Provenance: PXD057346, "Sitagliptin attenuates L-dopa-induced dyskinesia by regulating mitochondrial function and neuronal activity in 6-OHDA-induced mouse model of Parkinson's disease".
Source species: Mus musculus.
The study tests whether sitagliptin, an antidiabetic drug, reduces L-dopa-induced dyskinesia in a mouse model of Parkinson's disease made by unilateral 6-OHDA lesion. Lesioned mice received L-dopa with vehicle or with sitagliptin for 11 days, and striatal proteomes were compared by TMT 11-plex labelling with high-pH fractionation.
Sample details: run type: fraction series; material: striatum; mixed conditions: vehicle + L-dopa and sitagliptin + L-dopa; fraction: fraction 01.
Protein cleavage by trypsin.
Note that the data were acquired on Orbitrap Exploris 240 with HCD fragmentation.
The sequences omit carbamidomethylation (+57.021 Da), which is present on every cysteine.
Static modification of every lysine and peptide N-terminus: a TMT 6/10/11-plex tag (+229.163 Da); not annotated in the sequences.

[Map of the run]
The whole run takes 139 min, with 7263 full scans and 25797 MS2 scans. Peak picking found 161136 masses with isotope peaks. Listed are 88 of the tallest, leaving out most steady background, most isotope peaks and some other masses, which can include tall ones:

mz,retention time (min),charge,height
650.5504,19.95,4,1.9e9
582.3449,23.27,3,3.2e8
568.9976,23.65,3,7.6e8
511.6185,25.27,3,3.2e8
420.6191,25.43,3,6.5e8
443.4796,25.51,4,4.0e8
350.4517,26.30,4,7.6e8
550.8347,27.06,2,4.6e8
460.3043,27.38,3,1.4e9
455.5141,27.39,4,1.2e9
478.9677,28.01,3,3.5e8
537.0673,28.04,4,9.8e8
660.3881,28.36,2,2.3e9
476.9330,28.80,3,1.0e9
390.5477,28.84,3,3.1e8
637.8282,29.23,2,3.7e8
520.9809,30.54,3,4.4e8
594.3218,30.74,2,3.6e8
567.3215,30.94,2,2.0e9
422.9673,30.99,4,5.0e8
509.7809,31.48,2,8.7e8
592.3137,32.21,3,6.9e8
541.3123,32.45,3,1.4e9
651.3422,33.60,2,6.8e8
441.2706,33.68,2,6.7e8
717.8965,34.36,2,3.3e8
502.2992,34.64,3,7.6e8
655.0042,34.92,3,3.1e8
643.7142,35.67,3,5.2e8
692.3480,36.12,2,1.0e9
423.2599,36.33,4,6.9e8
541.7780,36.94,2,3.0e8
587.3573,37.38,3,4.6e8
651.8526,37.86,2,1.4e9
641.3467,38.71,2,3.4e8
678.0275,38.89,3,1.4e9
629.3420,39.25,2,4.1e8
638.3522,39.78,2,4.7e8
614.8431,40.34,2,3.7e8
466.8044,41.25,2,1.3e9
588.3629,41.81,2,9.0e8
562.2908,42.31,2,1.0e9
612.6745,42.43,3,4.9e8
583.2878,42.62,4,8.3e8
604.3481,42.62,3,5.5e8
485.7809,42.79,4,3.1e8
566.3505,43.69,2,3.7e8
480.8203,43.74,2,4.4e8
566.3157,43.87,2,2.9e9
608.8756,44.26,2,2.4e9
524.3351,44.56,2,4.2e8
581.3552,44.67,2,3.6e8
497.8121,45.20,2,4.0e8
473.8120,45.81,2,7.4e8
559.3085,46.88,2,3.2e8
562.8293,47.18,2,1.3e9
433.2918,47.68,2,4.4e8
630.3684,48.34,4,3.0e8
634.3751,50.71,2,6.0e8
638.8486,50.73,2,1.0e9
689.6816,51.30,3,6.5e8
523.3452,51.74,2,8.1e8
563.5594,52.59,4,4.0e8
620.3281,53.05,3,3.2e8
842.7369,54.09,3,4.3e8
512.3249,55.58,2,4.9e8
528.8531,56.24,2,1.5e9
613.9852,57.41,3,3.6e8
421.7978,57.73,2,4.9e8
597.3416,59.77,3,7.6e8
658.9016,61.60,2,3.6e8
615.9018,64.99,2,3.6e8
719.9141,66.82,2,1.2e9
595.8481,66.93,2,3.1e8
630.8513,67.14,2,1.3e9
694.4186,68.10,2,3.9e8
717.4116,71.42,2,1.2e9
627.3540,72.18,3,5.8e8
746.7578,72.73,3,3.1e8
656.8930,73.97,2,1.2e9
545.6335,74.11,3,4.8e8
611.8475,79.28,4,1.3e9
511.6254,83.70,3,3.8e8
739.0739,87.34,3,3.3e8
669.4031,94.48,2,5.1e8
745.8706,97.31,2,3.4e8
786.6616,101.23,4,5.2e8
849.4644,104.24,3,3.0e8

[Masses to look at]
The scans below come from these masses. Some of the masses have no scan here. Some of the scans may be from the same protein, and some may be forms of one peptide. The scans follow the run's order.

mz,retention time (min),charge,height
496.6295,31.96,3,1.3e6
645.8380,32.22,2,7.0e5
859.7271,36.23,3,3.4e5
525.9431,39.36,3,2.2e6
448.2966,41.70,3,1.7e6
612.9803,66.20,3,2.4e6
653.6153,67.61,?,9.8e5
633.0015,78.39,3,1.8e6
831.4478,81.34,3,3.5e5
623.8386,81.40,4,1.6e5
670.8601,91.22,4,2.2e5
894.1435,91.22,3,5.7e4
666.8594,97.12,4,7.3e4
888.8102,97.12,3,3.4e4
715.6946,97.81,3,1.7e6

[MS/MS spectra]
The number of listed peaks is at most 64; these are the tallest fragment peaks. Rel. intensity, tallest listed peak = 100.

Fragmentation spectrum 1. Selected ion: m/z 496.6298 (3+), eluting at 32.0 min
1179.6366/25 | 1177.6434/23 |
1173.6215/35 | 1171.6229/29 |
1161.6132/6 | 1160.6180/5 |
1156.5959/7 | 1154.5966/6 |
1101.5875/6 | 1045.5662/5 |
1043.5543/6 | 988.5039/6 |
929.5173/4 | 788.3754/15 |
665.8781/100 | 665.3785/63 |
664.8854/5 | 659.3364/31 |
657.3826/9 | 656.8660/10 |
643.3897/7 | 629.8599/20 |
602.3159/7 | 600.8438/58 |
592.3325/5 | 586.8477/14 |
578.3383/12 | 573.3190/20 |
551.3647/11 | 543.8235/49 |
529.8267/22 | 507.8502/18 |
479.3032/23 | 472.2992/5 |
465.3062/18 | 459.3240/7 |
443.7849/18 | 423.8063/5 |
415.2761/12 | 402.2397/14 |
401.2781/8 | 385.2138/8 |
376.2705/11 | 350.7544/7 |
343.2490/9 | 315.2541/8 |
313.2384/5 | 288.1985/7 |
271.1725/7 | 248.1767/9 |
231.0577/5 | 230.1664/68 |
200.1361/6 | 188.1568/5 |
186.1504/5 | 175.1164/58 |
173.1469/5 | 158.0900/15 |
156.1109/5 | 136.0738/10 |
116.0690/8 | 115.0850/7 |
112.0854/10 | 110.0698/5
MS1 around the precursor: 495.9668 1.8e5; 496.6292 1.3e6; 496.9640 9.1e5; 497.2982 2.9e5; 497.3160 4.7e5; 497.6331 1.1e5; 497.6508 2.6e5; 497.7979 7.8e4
Plausible peptides:
1. IKEGAENLR (90%)
2. LKEGAENLR (10%)
The I/L forms fit the peaks equally well.
Source protein: Serine/threonine-protein kinase N2 (Pkn2, Q8BWW9) (or a close relative)
Explained peaks under the best match:
1179.6366/25 (?) | 1177.6434/23 (?) |
1173.6215/35 (?) | 1171.6229/29 (?) |
1161.6132/6 (?) | 1160.6180/5 (?) |
1156.5959/7 (?) | 1154.5966/6 (?) |
1101.5875/6 (?) | 1045.5662/5 (?) |
1043.5543/6 (?) | 988.5039/6 (?) |
929.5173/4 (?) | 788.3754/15 (y7) |
665.8781/100 (?) | 665.3785/63 (?) |
664.8854/5 (?) | 659.3364/31 (y6) |
657.3826/9 (b8²⁺) | 656.8660/10 (?) |
643.3897/7 (?) | 629.8599/20 (?) |
602.3159/7 (y5) | 600.8438/58 (b7²⁺) |
592.3325/5 (b7-NH3²⁺) | 586.8477/14 (?) |
578.3383/12 (?) | 573.3190/20 (y8²⁺) |
551.3647/11 (?) | 543.8235/49 (b6²⁺) |
529.8267/22 (?) | 507.8502/18 (?) |
479.3032/23 (b5²⁺) | 472.2992/5 (?) |
465.3062/18 (?) | 459.3240/7 (?) |
443.7849/18 (b4²⁺) | 423.8063/5 (?) |
415.2761/12 (b3²⁺) | 402.2397/14 (y3) |
401.2781/8 (?) | 385.2138/8 (y3-NH3) |
376.2705/11 (?) | 350.7544/7 (b2²⁺) |
343.2490/9 (b1) | 315.2541/8 (a1) |
313.2384/5 (?) | 288.1985/7 (y2) |
271.1725/7 (y2-NH3) | 248.1767/9 (?) |
231.0577/5 (?) | 230.1664/68 (whole tag) |
200.1361/6 (?) | 188.1568/5 (?) |
186.1504/5 (?) | 175.1164/58 (y1) |
173.1469/5 (?) | 158.0900/15 (y1-NH3) |
156.1109/5 (?) | 136.0738/10 (?) |
116.0690/8 (?) | 115.0850/7 (?) |
112.0854/10 (Imm-R-NH3) | 110.0698/5 (?)

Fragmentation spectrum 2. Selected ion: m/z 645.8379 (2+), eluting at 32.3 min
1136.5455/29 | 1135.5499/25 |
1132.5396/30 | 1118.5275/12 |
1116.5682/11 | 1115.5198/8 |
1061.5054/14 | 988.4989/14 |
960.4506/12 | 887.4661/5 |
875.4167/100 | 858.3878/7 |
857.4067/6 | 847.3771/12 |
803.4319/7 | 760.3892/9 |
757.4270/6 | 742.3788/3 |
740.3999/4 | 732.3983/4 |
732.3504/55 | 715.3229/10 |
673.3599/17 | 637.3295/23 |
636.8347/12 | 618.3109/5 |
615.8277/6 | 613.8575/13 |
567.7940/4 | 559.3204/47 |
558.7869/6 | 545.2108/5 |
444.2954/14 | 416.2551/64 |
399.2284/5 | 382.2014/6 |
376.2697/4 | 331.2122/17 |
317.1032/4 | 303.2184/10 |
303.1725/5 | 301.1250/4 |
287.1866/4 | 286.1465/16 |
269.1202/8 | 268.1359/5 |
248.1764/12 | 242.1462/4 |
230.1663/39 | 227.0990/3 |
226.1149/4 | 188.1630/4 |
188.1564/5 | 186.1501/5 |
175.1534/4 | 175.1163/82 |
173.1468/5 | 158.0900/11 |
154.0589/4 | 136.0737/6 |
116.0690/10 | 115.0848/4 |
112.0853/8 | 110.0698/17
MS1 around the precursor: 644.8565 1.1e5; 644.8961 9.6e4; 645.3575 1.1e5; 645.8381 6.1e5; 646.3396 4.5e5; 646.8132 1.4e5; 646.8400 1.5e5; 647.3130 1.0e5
Plausible peptides:
1. TLDNSDLQR (99%)
Source protein: Arf-GAP with GTPase, ANK repeat and PH domain-containing protein 1 (Agap1, E9Q3K3)
Explained peaks:
1136.5455/29 (?) | 1135.5499/25 (?) |
1132.5396/30 (?) | 1118.5275/12 (?) |
1116.5682/11 (?) | 1115.5198/8 (?) |
1061.5054/14 (?) | 988.4989/14 (b7) |
960.4506/12 (y8) | 887.4661/5 (?) |
875.4167/100 (b6) | 858.3878/7 (b6-NH3) |
857.4067/6 (b6-H2O) | 847.3771/12 (y7) |
803.4319/7 (?) | 760.3892/9 (b5) |
757.4270/6 (?) | 742.3788/3 (b5-H2O) |
740.3999/4 (?) | 732.3983/4 (a5) |
732.3504/55 (y6) | 715.3229/10 (y6-NH3) |
673.3599/17 (b4) | 637.3295/23 (?) |
636.8347/12 (parent-H2O²⁺) | 618.3109/5 (y5) |
615.8277/6 (?) | 613.8575/13 (?) |
567.7940/4 (?) | 559.3204/47 (b3) |
558.7869/6 (?) | 545.2108/5 (?) |
444.2954/14 (b2) | 416.2551/64 (y3) |
399.2284/5 (y3-NH3) | 382.2014/6 (?) |
376.2697/4 (?) | 331.2122/17 (b1) |
317.1032/4 (int DNS) | 303.2184/10 (a1) |
303.1725/5 (y2) | 301.1250/4 (?) |
287.1866/4 (?) | 286.1465/16 (y2-NH3) |
269.1202/8 (?) | 268.1359/5 (?) |
248.1764/12 (?) | 242.1462/4 (int LQ) |
230.1663/39 (whole tag) | 227.0990/3 (?) |
226.1149/4 (?) | 188.1630/4 (?) |
188.1564/5 (?) | 186.1501/5 (?) |
175.1534/4 (?) | 175.1163/82 (y1) |
173.1468/5 (?) | 158.0900/11 (y1-NH3) |
154.0589/4 (?) | 136.0737/6 (?) |
116.0690/10 (?) | 115.0848/4 (?) |
112.0853/8 (Imm-R-NH3) | 110.0698/17 (?)

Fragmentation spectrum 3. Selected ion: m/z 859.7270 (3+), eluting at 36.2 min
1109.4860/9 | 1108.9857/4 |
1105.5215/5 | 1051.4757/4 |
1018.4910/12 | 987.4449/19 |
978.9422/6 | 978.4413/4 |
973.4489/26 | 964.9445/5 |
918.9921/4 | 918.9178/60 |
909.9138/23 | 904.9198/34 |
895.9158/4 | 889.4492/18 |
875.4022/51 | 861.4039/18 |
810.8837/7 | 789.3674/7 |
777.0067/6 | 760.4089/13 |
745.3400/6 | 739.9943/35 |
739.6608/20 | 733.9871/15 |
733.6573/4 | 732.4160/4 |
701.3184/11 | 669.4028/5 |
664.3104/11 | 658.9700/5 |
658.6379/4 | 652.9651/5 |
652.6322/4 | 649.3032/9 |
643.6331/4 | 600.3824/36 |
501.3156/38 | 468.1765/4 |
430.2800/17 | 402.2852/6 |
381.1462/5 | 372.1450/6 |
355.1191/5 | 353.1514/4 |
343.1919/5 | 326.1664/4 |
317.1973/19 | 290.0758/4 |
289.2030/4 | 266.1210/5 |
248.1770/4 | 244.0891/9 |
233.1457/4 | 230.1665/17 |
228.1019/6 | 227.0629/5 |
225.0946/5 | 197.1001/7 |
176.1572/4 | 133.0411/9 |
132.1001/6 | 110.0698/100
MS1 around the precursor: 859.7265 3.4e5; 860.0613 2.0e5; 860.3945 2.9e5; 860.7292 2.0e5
Plausible peptides:
1. SLAVCEESSARSGGESHQDQTL (99%)
Source protein: Isoform 2 of cAMP-regulated phosphoprotein 21 (Arpp21, Q9DCB4-2)
Explained peaks:
1109.4860/9 (b19²⁺ M+1) | 1108.9857/4 (b19²⁺) |
1105.5215/5 (b8) | 1051.4757/4 (b18²⁺) |
1018.4910/12 (b7) | 987.4449/19 (b17²⁺) |
978.9422/6 (b17-NH3²⁺) | 978.4413/4 (b17-H2O²⁺) |
973.4489/26 (?) | 964.9445/5 (?) |
918.9921/4 (?) | 918.9178/60 (b16²⁺) |
909.9138/23 (b16-H2O²⁺) | 904.9198/34 (?) |
895.9158/4 (?) | 889.4492/18 (b6) |
875.4022/51 (b15²⁺) | 861.4039/18 (?) |
810.8837/7 (b14²⁺) | 789.3674/7 (?) |
777.0067/6 (?) | 760.4089/13 (b5) |
745.3400/6 (?) | 739.9943/35 (?) |
739.6608/20 (?) | 733.9871/15 (?) |
733.6573/4 (?) | 732.4160/4 (a5) |
701.3184/11 (?) | 669.4028/5 (?) |
664.3104/11 (?) | 658.9700/5 (?) |
658.6379/4 (?) | 652.9651/5 (?) |
652.6322/4 (?) | 649.3032/9 (?) |
643.6331/4 (?) | 600.3824/36 (b4) |
501.3156/38 (b3) | 468.1765/4 (int SHQD) |
430.2800/17 (b2) | 402.2852/6 (a2) |
381.1462/5 (int HQD) | 372.1450/6 (int QDQ) |
355.1191/5 (?) | 353.1514/4 (int SHQ) |
343.1919/5 (y3-H2O) | 326.1664/4 (?) |
317.1973/19 (b1) | 290.0758/4 (int CE) |
289.2030/4 (a1) | 266.1210/5 (int HQ) |
248.1770/4 (?) | 244.0891/9 (int QD) |
233.1457/4 (y2) | 230.1665/17 (whole tag) |
228.1019/6 (?) | 227.0629/5 (?) |
225.0946/5 (int SH) | 197.1001/7 (int SH-CO) |
176.1572/4 (?) | 133.0411/9 (Imm-C(cam)) |
132.1001/6 (y1) | 110.0698/100 (Imm-H)

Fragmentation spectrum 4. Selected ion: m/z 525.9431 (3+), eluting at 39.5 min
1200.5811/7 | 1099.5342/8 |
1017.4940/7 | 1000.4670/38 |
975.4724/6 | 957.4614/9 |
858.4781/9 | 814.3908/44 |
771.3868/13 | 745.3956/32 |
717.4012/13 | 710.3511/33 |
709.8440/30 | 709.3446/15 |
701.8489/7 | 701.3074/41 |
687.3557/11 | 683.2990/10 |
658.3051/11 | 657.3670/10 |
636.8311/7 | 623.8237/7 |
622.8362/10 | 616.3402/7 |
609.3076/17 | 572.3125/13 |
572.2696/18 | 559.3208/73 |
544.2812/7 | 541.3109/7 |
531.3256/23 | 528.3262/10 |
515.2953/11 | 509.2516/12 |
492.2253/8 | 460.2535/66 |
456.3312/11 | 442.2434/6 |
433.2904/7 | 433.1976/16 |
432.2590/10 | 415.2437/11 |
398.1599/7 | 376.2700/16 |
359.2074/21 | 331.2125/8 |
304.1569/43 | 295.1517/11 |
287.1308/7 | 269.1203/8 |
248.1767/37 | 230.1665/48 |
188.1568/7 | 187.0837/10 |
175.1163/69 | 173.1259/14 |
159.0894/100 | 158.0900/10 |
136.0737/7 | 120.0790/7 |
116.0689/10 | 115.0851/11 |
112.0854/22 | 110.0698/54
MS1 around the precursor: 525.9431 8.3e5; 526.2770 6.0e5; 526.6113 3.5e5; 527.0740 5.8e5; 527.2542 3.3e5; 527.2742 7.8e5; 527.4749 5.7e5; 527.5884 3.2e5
Plausible peptides:
1. ETVWLEREER (99%)
Source protein: Ensconsin (Map7, O88735)
Explained peaks:
1200.5811/7 (y9-NH3) | 1099.5342/8 (y8-NH3) |
1017.4940/7 (y7) | 1000.4670/38 (y7-NH3) |
975.4724/6 (?) | 957.4614/9 (?) |
858.4781/9 (b5) | 814.3908/44 (y6-NH3) |
771.3868/13 (?) | 745.3956/32 (b4) |
717.4012/13 (a4) | 710.3511/33 (?) |
709.8440/30 (?) | 709.3446/15 (?) |
701.8489/7 (?) | 701.3074/41 (y5-NH3) |
687.3557/11 (?) | 683.2990/10 (?) |
658.3051/11 (?) | 657.3670/10 (?) |
636.8311/7 (b8²⁺) | 623.8237/7 (?) |
622.8362/10 (?) | 616.3402/7 (?) |
609.3076/17 (y9²⁺) | 572.3125/13 (b7²⁺) |
572.2696/18 (y4-NH3) | 559.3208/73 (b3) |
544.2812/7 (?) | 541.3109/7 (b3-H2O) |
531.3256/23 (a3) | 528.3262/10 (?) |
515.2953/11 (?) | 509.2516/12 (y7²⁺) |
492.2253/8 (?) | 460.2535/66 (b2) |
456.3312/11 (?) | 442.2434/6 (b2-H2O) |
433.2904/7 (?) | 433.1976/16 (y3) |
432.2590/10 (a2) | 415.2437/11 (?) |
398.1599/7 (?) | 376.2700/16 (?) |
359.2074/21 (b1) | 331.2125/8 (a1) |
304.1569/43 (y2) | 295.1517/11 (y4²⁺) |
287.1308/7 (y2-NH3) | 269.1203/8 (?) |
248.1767/37 (?) | 230.1665/48 (whole tag) |
188.1568/7 (?) | 187.0837/10 (?) |
175.1163/69 (y1) | 173.1259/14 (?) |
159.0894/100 (Imm-W) | 158.0900/10 (y1-NH3) |
136.0737/7 (?) | 120.0790/7 (?) |
116.0689/10 (?) | 115.0851/11 (?) |
112.0854/22 (Imm-R-NH3) | 110.0698/54 (?)

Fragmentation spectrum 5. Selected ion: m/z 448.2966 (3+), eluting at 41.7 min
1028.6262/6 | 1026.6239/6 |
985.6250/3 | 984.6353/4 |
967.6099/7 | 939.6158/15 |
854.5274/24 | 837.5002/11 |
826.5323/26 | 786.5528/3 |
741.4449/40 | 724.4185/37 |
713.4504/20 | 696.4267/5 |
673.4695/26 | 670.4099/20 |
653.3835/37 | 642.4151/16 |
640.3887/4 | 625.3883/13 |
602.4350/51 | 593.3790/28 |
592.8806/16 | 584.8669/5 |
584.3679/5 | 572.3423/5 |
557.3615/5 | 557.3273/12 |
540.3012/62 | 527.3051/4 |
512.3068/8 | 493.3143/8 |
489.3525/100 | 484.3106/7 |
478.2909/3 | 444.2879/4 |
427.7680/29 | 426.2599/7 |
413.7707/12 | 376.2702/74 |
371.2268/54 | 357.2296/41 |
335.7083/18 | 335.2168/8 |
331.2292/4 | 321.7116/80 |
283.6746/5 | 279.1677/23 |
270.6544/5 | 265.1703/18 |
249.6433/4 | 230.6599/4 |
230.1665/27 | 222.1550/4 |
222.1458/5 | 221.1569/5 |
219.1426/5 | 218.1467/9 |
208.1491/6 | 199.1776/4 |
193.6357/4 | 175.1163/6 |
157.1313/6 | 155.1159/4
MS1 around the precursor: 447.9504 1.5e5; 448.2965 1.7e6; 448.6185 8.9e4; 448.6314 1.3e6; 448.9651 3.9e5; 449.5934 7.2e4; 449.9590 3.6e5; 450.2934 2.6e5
Plausible peptides:
1. RGNLALLK (99%)
Source protein: Ankyrin repeat domain 29 (Ankrd29, D3YVV3)
Explained peaks:
1028.6262/6 (?) | 1026.6239/6 (?) |
985.6250/3 (?) | 984.6353/4 (?) |
967.6099/7 (b7) | 939.6158/15 (a7) |
854.5274/24 (b6) | 837.5002/11 (b6-NH3) |
826.5323/26 (a6) | 786.5528/3 (y5) |
741.4449/40 (b5) | 724.4185/37 (b5-NH3) |
713.4504/20 (a5) | 696.4267/5 (?) |
673.4695/26 (y4) | 670.4099/20 (b4) |
653.3835/37 (b4-NH3) | 642.4151/16 (a4) |
640.3887/4 (?) | 625.3883/13 (?) |
602.4350/51 (y3) | 593.3790/28 (?) |
592.8806/16 (?) | 584.8669/5 (?) |
584.3679/5 (?) | 572.3423/5 (?) |
557.3615/5 (?) | 557.3273/12 (b3) |
540.3012/62 (b3-NH3) | 527.3051/4 (?) |
512.3068/8 (?) | 493.3143/8 (?) |
489.3525/100 (y2) | 484.3106/7 (b7²⁺) |
478.2909/3 (?) | 444.2879/4 (?) |
427.7680/29 (b6²⁺) | 426.2599/7 (b2-NH3) |
413.7707/12 (?) | 376.2702/74 (y1) |
371.2268/54 (b5²⁺) | 357.2296/41 (?) |
335.7083/18 (b4²⁺) | 335.2168/8 (?) |
331.2292/4 (?) | 321.7116/80 (?) |
283.6746/5 (?) | 279.1677/23 (b3²⁺) |
270.6544/5 (b3-NH3²⁺) | 265.1703/18 (?) |
249.6433/4 (?) | 230.6599/4 (?) |
230.1665/27 (whole tag) | 222.1550/4 (?) |
222.1458/5 (b2²⁺) | 221.1569/5 (?) |
219.1426/5 (?) | 218.1467/9 (?) |
208.1491/6 (?) | 199.1776/4 (?) |
193.6357/4 (b1²⁺) | 175.1163/6 (?) |
157.1313/6 (?) | 155.1159/4 (?)

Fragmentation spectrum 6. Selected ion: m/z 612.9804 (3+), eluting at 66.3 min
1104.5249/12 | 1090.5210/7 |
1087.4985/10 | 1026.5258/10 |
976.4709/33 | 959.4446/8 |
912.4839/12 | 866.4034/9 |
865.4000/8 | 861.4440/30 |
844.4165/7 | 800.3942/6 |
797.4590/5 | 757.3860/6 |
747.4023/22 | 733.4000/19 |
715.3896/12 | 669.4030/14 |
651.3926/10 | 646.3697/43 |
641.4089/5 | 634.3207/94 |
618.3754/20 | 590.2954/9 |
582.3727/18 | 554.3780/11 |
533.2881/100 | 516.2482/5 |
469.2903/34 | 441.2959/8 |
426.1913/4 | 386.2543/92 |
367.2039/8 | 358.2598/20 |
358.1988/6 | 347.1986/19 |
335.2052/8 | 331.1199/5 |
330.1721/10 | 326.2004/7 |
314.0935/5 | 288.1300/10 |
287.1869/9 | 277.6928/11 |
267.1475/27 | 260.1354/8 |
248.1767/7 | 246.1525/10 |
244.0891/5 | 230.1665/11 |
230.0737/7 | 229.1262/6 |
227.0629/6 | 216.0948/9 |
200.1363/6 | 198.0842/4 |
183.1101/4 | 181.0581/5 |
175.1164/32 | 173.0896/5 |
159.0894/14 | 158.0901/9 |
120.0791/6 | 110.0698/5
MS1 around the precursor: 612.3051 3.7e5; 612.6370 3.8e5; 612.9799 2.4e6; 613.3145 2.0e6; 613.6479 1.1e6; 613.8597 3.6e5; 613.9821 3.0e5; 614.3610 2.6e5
Plausible peptides:
1. GVM(ox)LSQDNITWTAR (99%)
Source protein: Long-chain-fatty-acid--CoA ligase ACSBG1 (Acsbg1, Q99PU5)
Explained peaks:
1104.5249/12 (y9) | 1090.5210/7 (b8) |
1087.4985/10 (y9-NH3) | 1026.5258/10 (b8-CH4SO) |
976.4709/33 (y8) | 959.4446/8 (y8-NH3) |
912.4839/12 (b7-CH4SO) | 866.4034/9 (?) |
865.4000/8 (?) | 861.4440/30 (y7) |
844.4165/7 (y7-NH3) | 800.3942/6 (?) |
797.4590/5 (b6-CH4SO) | 757.3860/6 (?) |
747.4023/22 (y6) | 733.4000/19 (b5) |
715.3896/12 (b5-H2O) | 669.4030/14 (b5-CH4SO) |
651.3926/10 (?) | 646.3697/43 (b4) |
641.4089/5 (?) | 634.3207/94 (y5) |
618.3754/20 (a4) | 590.2954/9 (?) |
582.3727/18 (b4-CH4SO) | 554.3780/11 (?) |
533.2881/100 (b3) | 516.2482/5 (y4-NH3) |
469.2903/34 (b3-CH4SO) | 441.2959/8 (?) |
426.1913/4 (?) | 386.2543/92 (b2) |
367.2039/8 (?) | 358.2598/20 (a2) |
358.1988/6 (?) | 347.1986/19 (y3) |
335.2052/8 (?) | 331.1199/5 (int SQD) |
330.1721/10 (y3-NH3) | 326.2004/7 (?) |
314.0935/5 (?) | 288.1300/10 (int TW) |
287.1869/9 (b1) | 277.6928/11 (?) |
267.1475/27 (?) | 260.1354/8 (int TW-CO) |
248.1767/7 (?) | 246.1525/10 (y2) |
244.0891/5 (int QD) | 230.1665/11 (whole tag) |
230.0737/7 (int DN) | 229.1262/6 (y2-NH3) |
227.0629/6 (?) | 216.0948/9 (int SQ) |
200.1363/6 (?) | 198.0842/4 (int SQ-H2O) |
183.1101/4 (?) | 181.0581/5 (?) |
175.1164/32 (y1) | 173.0896/5 (int TA) |
159.0894/14 (Imm-W) | 158.0901/9 (y1-NH3) |
120.0791/6 (?) | 110.0698/5 (?)

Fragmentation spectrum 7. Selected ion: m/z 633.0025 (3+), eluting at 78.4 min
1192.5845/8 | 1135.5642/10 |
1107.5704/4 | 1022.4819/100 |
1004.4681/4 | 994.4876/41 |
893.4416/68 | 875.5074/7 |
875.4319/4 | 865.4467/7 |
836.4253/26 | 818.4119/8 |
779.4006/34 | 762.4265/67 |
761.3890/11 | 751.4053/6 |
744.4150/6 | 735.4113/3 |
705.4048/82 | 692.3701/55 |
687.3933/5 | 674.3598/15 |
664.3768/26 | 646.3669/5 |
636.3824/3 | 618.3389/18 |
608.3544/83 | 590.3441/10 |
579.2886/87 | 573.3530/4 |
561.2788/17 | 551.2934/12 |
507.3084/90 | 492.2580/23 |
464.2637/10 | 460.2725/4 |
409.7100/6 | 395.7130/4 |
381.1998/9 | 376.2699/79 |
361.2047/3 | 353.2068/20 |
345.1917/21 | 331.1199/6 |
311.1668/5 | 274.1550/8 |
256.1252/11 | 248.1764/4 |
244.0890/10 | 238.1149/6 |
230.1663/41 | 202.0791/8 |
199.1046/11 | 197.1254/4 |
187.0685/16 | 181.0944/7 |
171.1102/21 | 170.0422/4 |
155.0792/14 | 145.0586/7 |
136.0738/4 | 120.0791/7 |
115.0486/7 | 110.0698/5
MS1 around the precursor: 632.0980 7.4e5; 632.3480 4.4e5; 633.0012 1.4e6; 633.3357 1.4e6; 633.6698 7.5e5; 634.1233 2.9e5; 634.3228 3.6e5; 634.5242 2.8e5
Plausible peptides:
1. DFSISGGELGPTMK (99%)
Source protein: Long-chain-fatty-acid--CoA ligase ACSBG1 (Acsbg1, Q99PU5)
Explained peaks:
1192.5845/8 (b10) | 1135.5642/10 (b9) |
1107.5704/4 (a9) | 1022.4819/100 (b8) |
1004.4681/4 (b8-H2O) | 994.4876/41 (a8) |
893.4416/68 (b7) | 875.5074/7 (y6) |
875.4319/4 (b7-H2O) | 865.4467/7 (a7) |
836.4253/26 (b6) | 818.4119/8 (b6-H2O) |
779.4006/34 (b5) | 762.4265/67 (y5) |
761.3890/11 (b5-H2O) | 751.4053/6 (a5) |
744.4150/6 (y5-H2O) | 735.4113/3 (?) |
705.4048/82 (y4) | 692.3701/55 (b4) |
687.3933/5 (y4-H2O) | 674.3598/15 (b4-H2O) |
664.3768/26 (a4) | 646.3669/5 (?) |
636.3824/3 (?) | 618.3389/18 (?) |
608.3544/83 (y3) | 590.3441/10 (y3-H2O) |
579.2886/87 (b3) | 573.3530/4 (?) |
561.2788/17 (b3-H2O) | 551.2934/12 (a3) |
507.3084/90 (y2) | 492.2580/23 (b2) |
464.2637/10 (a2) | 460.2725/4 (?) |
409.7100/6 (?) | 395.7130/4 (?) |
381.1998/9 (?) | 376.2699/79 (y1) |
361.2047/3 (?) | 353.2068/20 (y4²⁺) |
345.1917/21 (b1) | 331.1199/6 (int SGGE) |
311.1668/5 (?) | 274.1550/8 (?) |
256.1252/11 (int GPT) | 248.1764/4 (?) |
244.0890/10 (int GGE) | 238.1149/6 (int GPT-H2O) |
230.1663/41 (whole tag) | 202.0791/8 (int SGG) |
199.1046/11 (int PT) | 197.1254/4 (?) |
187.0685/16 (int GE) | 181.0944/7 (int PT-H2O) |
171.1102/21 (int LG) | 170.0422/4 (?) |
155.0792/14 (int GP) | 145.0586/7 (int SG) |
136.0738/4 (?) | 120.0791/7 (Imm-F) |
115.0486/7 (int GG) | 110.0698/5 (?)

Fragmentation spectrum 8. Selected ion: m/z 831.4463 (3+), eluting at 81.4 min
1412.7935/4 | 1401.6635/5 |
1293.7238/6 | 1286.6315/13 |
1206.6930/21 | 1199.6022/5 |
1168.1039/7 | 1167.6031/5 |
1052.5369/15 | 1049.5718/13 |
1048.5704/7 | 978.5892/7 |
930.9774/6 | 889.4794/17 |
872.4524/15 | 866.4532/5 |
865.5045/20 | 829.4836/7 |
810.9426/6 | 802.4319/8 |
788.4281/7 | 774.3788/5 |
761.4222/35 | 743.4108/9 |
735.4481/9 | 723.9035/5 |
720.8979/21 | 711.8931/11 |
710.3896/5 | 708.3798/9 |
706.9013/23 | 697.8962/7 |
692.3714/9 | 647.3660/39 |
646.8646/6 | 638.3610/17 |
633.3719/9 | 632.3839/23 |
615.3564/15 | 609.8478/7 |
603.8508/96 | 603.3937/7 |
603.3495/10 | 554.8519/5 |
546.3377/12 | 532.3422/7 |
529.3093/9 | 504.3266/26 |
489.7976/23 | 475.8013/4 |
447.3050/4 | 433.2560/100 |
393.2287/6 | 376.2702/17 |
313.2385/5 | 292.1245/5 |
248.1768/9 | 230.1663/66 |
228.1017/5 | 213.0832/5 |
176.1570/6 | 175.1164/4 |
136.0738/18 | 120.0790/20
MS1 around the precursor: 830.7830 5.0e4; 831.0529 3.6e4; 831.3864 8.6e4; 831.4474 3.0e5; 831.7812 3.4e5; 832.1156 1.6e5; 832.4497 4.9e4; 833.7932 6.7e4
Plausible peptides:
1. YKDIIDSFYQEQKQ (99%)
Source protein: Long-chain-fatty-acid--CoA ligase ACSBG1 (Acsbg1, Q99PU5)
Explained peaks:
1412.7935/4 (?) | 1401.6635/5 (y9) |
1293.7238/6 (b7) | 1286.6315/13 (y8) |
1206.6930/21 (b6) | 1199.6022/5 (y7) |
1168.1039/7 (?) | 1167.6031/5 (?) |
1052.5369/15 (y6) | 1049.5718/13 (?) |
1048.5704/7 (?) | 978.5892/7 (b4) |
930.9774/6 (b11²⁺) | 889.4794/17 (y5) |
872.4524/15 (y5-NH3) | 866.4532/5 (b10²⁺) |
865.5045/20 (b3) | 829.4836/7 (?) |
810.9426/6 (?) | 802.4319/8 (b9²⁺) |
788.4281/7 (?) | 774.3788/5 (?) |
761.4222/35 (y4) | 743.4108/9 (y4-H2O) |
735.4481/9 (?) | 723.9035/5 (?) |
720.8979/21 (b8²⁺) | 711.8931/11 (b8-H2O²⁺) |
710.3896/5 (?) | 708.3798/9 (?) |
706.9013/23 (?) | 697.8962/7 (?) |
692.3714/9 (?) | 647.3660/39 (b7²⁺) |
646.8646/6 (?) | 638.3610/17 (b7-H2O²⁺) |
633.3719/9 (?) | 632.3839/23 (y3) |
615.3564/15 (y3-NH3) | 609.8478/7 (?) |
603.8508/96 (b6²⁺) | 603.3937/7 (?) |
603.3495/10 (?) | 554.8519/5 (?) |
546.3377/12 (b5²⁺) | 532.3422/7 (?) |
529.3093/9 (?) | 504.3266/26 (y2) |
489.7976/23 (b4²⁺) | 475.8013/4 (?) |
447.3050/4 (?) | 433.2560/100 (b3²⁺) |
393.2287/6 (b1) | 376.2702/17 (?) |
313.2385/5 (?) | 292.1245/5 (int YQ) |
248.1768/9 (?) | 230.1663/66 (whole tag) |
228.1017/5 (?) | 213.0832/5 (?) |
176.1570/6 (?) | 175.1164/4 (?) |
136.0738/18 (Imm-Y) | 120.0790/20 (Imm-F)

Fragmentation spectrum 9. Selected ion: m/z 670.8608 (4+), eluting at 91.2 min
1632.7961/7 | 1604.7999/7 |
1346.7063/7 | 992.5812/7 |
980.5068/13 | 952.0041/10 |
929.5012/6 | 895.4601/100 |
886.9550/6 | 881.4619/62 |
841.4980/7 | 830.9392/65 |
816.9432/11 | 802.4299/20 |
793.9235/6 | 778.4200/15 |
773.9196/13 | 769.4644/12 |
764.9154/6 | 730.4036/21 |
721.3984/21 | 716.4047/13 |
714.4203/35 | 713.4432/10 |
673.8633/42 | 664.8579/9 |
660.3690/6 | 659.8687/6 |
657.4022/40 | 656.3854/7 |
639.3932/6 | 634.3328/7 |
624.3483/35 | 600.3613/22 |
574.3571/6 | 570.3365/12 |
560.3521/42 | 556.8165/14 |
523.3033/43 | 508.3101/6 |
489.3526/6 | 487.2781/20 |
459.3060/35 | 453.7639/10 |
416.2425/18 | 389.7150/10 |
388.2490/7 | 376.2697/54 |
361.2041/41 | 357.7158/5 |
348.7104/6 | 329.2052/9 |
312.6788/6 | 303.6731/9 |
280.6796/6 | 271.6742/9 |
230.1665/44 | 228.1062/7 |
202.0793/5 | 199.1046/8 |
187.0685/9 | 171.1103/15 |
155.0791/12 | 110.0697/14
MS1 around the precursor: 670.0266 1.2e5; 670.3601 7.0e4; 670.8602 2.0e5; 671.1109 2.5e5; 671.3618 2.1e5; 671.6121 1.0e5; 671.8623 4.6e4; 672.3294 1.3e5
Plausible peptides:
1. WAILQRDFSISGGELGPTM(ox)K (99%)
Source protein: Long-chain-fatty-acid--CoA ligase ACSBG1 (Acsbg1, Q99PU5)
Explained peaks:
1632.7961/7 (?) | 1604.7999/7 (?) |
1346.7063/7 (?) | 992.5812/7 (?) |
980.5068/13 (b16²⁺) | 952.0041/10 (b15²⁺) |
929.5012/6 (?) | 895.4601/100 (b14²⁺) |
886.9550/6 (b14-NH3²⁺) | 881.4619/62 (?) |
841.4980/7 (b5) | 830.9392/65 (b13²⁺) |
816.9432/11 (?) | 802.4299/20 (b12²⁺) |
793.9235/6 (b12-NH3²⁺) | 778.4200/15 (y5) |
773.9196/13 (b11²⁺) | 769.4644/12 (?) |
764.9154/6 (b11-H2O²⁺) | 730.4036/21 (b10²⁺) |
721.3984/21 (y4) | 716.4047/13 (?) |
714.4203/35 (y5-CH4SO) | 713.4432/10 (b4) |
673.8633/42 (b9²⁺) | 664.8579/9 (b9-H2O²⁺) |
660.3690/6 (?) | 659.8687/6 (?) |
657.4022/40 (y4-CH4SO) | 656.3854/7 (?) |
639.3932/6 (?) | 634.3328/7 (?) |
624.3483/35 (y3) | 600.3613/22 (b3) |
574.3571/6 (?) | 570.3365/12 (?) |
560.3521/42 (y3-CH4SO) | 556.8165/14 (b7²⁺) |
523.3033/43 (y2) | 508.3101/6 (?) |
489.3526/6 (?) | 487.2781/20 (b2) |
459.3060/35 (y2-CH4SO) | 453.7639/10 (?) |
416.2425/18 (b1) | 389.7150/10 (y5²⁺) |
388.2490/7 (a1) | 376.2697/54 (y1) |
361.2041/41 (y4²⁺) | 357.7158/5 (y5-CH4SO²⁺) |
348.7104/6 (?) | 329.2052/9 (y4-CH4SO²⁺) |
312.6788/6 (y3²⁺) | 303.6731/9 (y3-H2O²⁺) |
280.6796/6 (y3-CH4SO²⁺) | 271.6742/9 (?) |
230.1665/44 (whole tag) | 228.1062/7 (?) |
202.0793/5 (int SGG) | 199.1046/8 (int PT) |
187.0685/9 (int GE) | 171.1103/15 (int LG) |
155.0791/12 (int GP) | 110.0697/14 (?)

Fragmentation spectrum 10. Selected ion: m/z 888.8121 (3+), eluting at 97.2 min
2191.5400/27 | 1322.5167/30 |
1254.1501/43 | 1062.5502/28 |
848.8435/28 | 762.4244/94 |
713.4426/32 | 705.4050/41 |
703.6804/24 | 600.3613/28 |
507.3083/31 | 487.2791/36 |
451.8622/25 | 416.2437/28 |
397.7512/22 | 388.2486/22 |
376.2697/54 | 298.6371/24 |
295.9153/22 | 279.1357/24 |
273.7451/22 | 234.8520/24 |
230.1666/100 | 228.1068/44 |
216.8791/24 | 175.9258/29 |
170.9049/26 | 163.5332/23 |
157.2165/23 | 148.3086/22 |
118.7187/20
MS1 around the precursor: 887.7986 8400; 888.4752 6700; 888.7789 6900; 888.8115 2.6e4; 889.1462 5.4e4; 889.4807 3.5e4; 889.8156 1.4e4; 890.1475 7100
Relative to scan 9, the neutral mass is about 16.00 Da lighter. Recurring here: scan 9's b1, b2, b3, b4 and y1. Shifted by that mass: scan 9's y2 to 507.3083, y4 to 705.4050, y5 to 762.4244.
Plausible peptides:
1. WAILQRDFSISGGELGPTMK (90%)
Source protein: Long-chain-fatty-acid--CoA ligase ACSBG1 (Acsbg1, Q99PU5)
Explained peaks:
2191.5400/27 (?) | 1322.5167/30 (?) |
1254.1501/43 (?) | 1062.5502/28 (?) |
848.8435/28 (?) | 762.4244/94 (y5) |
713.4426/32 (b4) | 705.4050/41 (y4) |
703.6804/24 (?) | 600.3613/28 (b3) |
507.3083/31 (y2) | 487.2791/36 (b2) |
451.8622/25 (?) | 416.2437/28 (b1) |
397.7512/22 (?) | 388.2486/22 (a1) |
376.2697/54 (y1) | 298.6371/24 (?) |
295.9153/22 (?) | 279.1357/24 (?) |
273.7451/22 (?) | 234.8520/24 (?) |
230.1666/100 (whole tag) | 228.1068/44 (?) |
216.8791/24 (?) | 175.9258/29 (?) |
170.9049/26 (?) | 163.5332/23 (?) |
157.2165/23 (?) | 148.3086/22 (?) |
118.7187/20 (?)

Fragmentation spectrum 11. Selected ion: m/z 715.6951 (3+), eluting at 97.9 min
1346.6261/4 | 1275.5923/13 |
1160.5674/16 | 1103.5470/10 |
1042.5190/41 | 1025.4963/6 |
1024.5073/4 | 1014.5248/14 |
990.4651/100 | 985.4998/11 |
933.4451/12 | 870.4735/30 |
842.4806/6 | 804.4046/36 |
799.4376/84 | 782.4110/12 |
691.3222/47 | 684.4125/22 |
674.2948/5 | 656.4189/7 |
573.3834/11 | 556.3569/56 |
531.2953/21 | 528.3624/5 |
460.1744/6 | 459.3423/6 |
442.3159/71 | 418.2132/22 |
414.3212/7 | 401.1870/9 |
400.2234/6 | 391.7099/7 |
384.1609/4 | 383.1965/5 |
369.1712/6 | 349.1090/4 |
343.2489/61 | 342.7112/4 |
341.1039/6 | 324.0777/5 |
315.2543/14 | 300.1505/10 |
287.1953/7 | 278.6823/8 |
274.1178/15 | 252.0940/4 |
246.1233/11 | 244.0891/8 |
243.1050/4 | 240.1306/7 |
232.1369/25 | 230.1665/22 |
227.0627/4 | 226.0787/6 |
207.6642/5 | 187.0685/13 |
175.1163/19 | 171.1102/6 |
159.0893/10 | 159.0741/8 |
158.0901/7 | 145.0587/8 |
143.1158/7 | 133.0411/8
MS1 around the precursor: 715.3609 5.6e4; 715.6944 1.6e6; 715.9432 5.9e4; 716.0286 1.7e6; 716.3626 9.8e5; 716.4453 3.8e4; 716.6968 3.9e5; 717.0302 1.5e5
Plausible peptides:
1. LVNQDADGIGEICLWGR (99%)
Source protein: Long-chain-fatty-acid--CoA ligase ACSBG1 (Acsbg1, Q99PU5)
Explained peaks:
1346.6261/4 (y12) | 1275.5923/13 (y11) |
1160.5674/16 (y10) | 1103.5470/10 (y9) |
1042.5190/41 (b8) | 1025.4963/6 (b8-NH3) |
1024.5073/4 (b8-H2O) | 1014.5248/14 (a8) |
990.4651/100 (y8) | 985.4998/11 (b7) |
933.4451/12 (y7) | 870.4735/30 (b6) |
842.4806/6 (a6) | 804.4046/36 (y6) |
799.4376/84 (b5) | 782.4110/12 (b5-NH3) |
691.3222/47 (y5) | 684.4125/22 (b4) |
674.2948/5 (y5-NH3) | 656.4189/7 (a4) |
573.3834/11 (?) | 556.3569/56 (b3) |
531.2953/21 (y4) | 528.3624/5 (a3) |
460.1744/6 (?) | 459.3423/6 (?) |
442.3159/71 (b2) | 418.2132/22 (y3) |
414.3212/7 (a2) | 401.1870/9 (y3-NH3) |
400.2234/6 (?) | 391.7099/7 (?) |
384.1609/4 (?) | 383.1965/5 (?) |
369.1712/6 (?) | 349.1090/4 (?) |
343.2489/61 (b1) | 342.7112/4 (?) |
341.1039/6 (?) | 324.0777/5 (?) |
315.2543/14 (a1) | 300.1505/10 (int IGE) |
287.1953/7 (?) | 278.6823/8 (?) |
274.1178/15 (int IC) | 252.0940/4 (?) |
246.1233/11 (int IC-CO) | 244.0891/8 (int QD) |
243.1050/4 (int NQ) | 240.1306/7 (?) |
232.1369/25 (y2) | 230.1665/22 (whole tag) |
227.0627/4 (?) | 226.0787/6 (?) |
207.6642/5 (?) | 187.0685/13 (int DA) |
175.1163/19 (y1) | 171.1102/6 (int GI) |
159.0893/10 (Imm-W) | 159.0741/8 (int DA-CO) |
158.0901/7 (y1-NH3) | 145.0587/8 (?) |
143.1158/7 (int GI-CO) | 133.0411/8 (Imm-C(cam))

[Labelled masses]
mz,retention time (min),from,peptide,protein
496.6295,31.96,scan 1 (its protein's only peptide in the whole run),IKEGAENLR,Pkn2 (or a close relative) (rests on one peptide)
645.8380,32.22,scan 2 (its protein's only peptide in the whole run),TLDNSDLQR,Agap1 (rests on one peptide)
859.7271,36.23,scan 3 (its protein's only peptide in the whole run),SLAVCEESSARSGGESHQDQTL,Arpp21 (rests on one peptide)
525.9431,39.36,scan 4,ETVWLEREER,Map7
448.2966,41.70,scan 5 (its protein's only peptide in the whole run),RGNLALLK,Ankrd29 (rests on one peptide)
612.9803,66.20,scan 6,GVM(ox)LSQDNITWTAR,Acsbg1
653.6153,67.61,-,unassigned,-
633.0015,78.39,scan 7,DFSISGGELGPTMK,Acsbg1
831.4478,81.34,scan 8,YKDIIDSFYQEQKQ,Acsbg1
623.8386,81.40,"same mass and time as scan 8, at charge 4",YKDIIDSFYQEQKQ,Acsbg1
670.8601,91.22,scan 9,WAILQRDFSISGGELGPTM(ox)K,Acsbg1
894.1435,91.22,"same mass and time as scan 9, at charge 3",WAILQRDFSISGGELGPTM(ox)K,Acsbg1
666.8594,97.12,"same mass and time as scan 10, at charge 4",WAILQRDFSISGGELGPTMK,Acsbg1
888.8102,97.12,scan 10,WAILQRDFSISGGELGPTMK,Acsbg1
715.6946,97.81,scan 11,LVNQDADGIGEICLWGR,Acsbg1

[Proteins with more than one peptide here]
- Scans 6, 7, 8, 9, 10 and 11: 5 peptides of Long-chain-fatty-acid--CoA ligase ACSBG1 (Acsbg1, Q99PU5). These scans cover residues 288-301, 504-520, 679-698 and 708-721 of its 721 residues.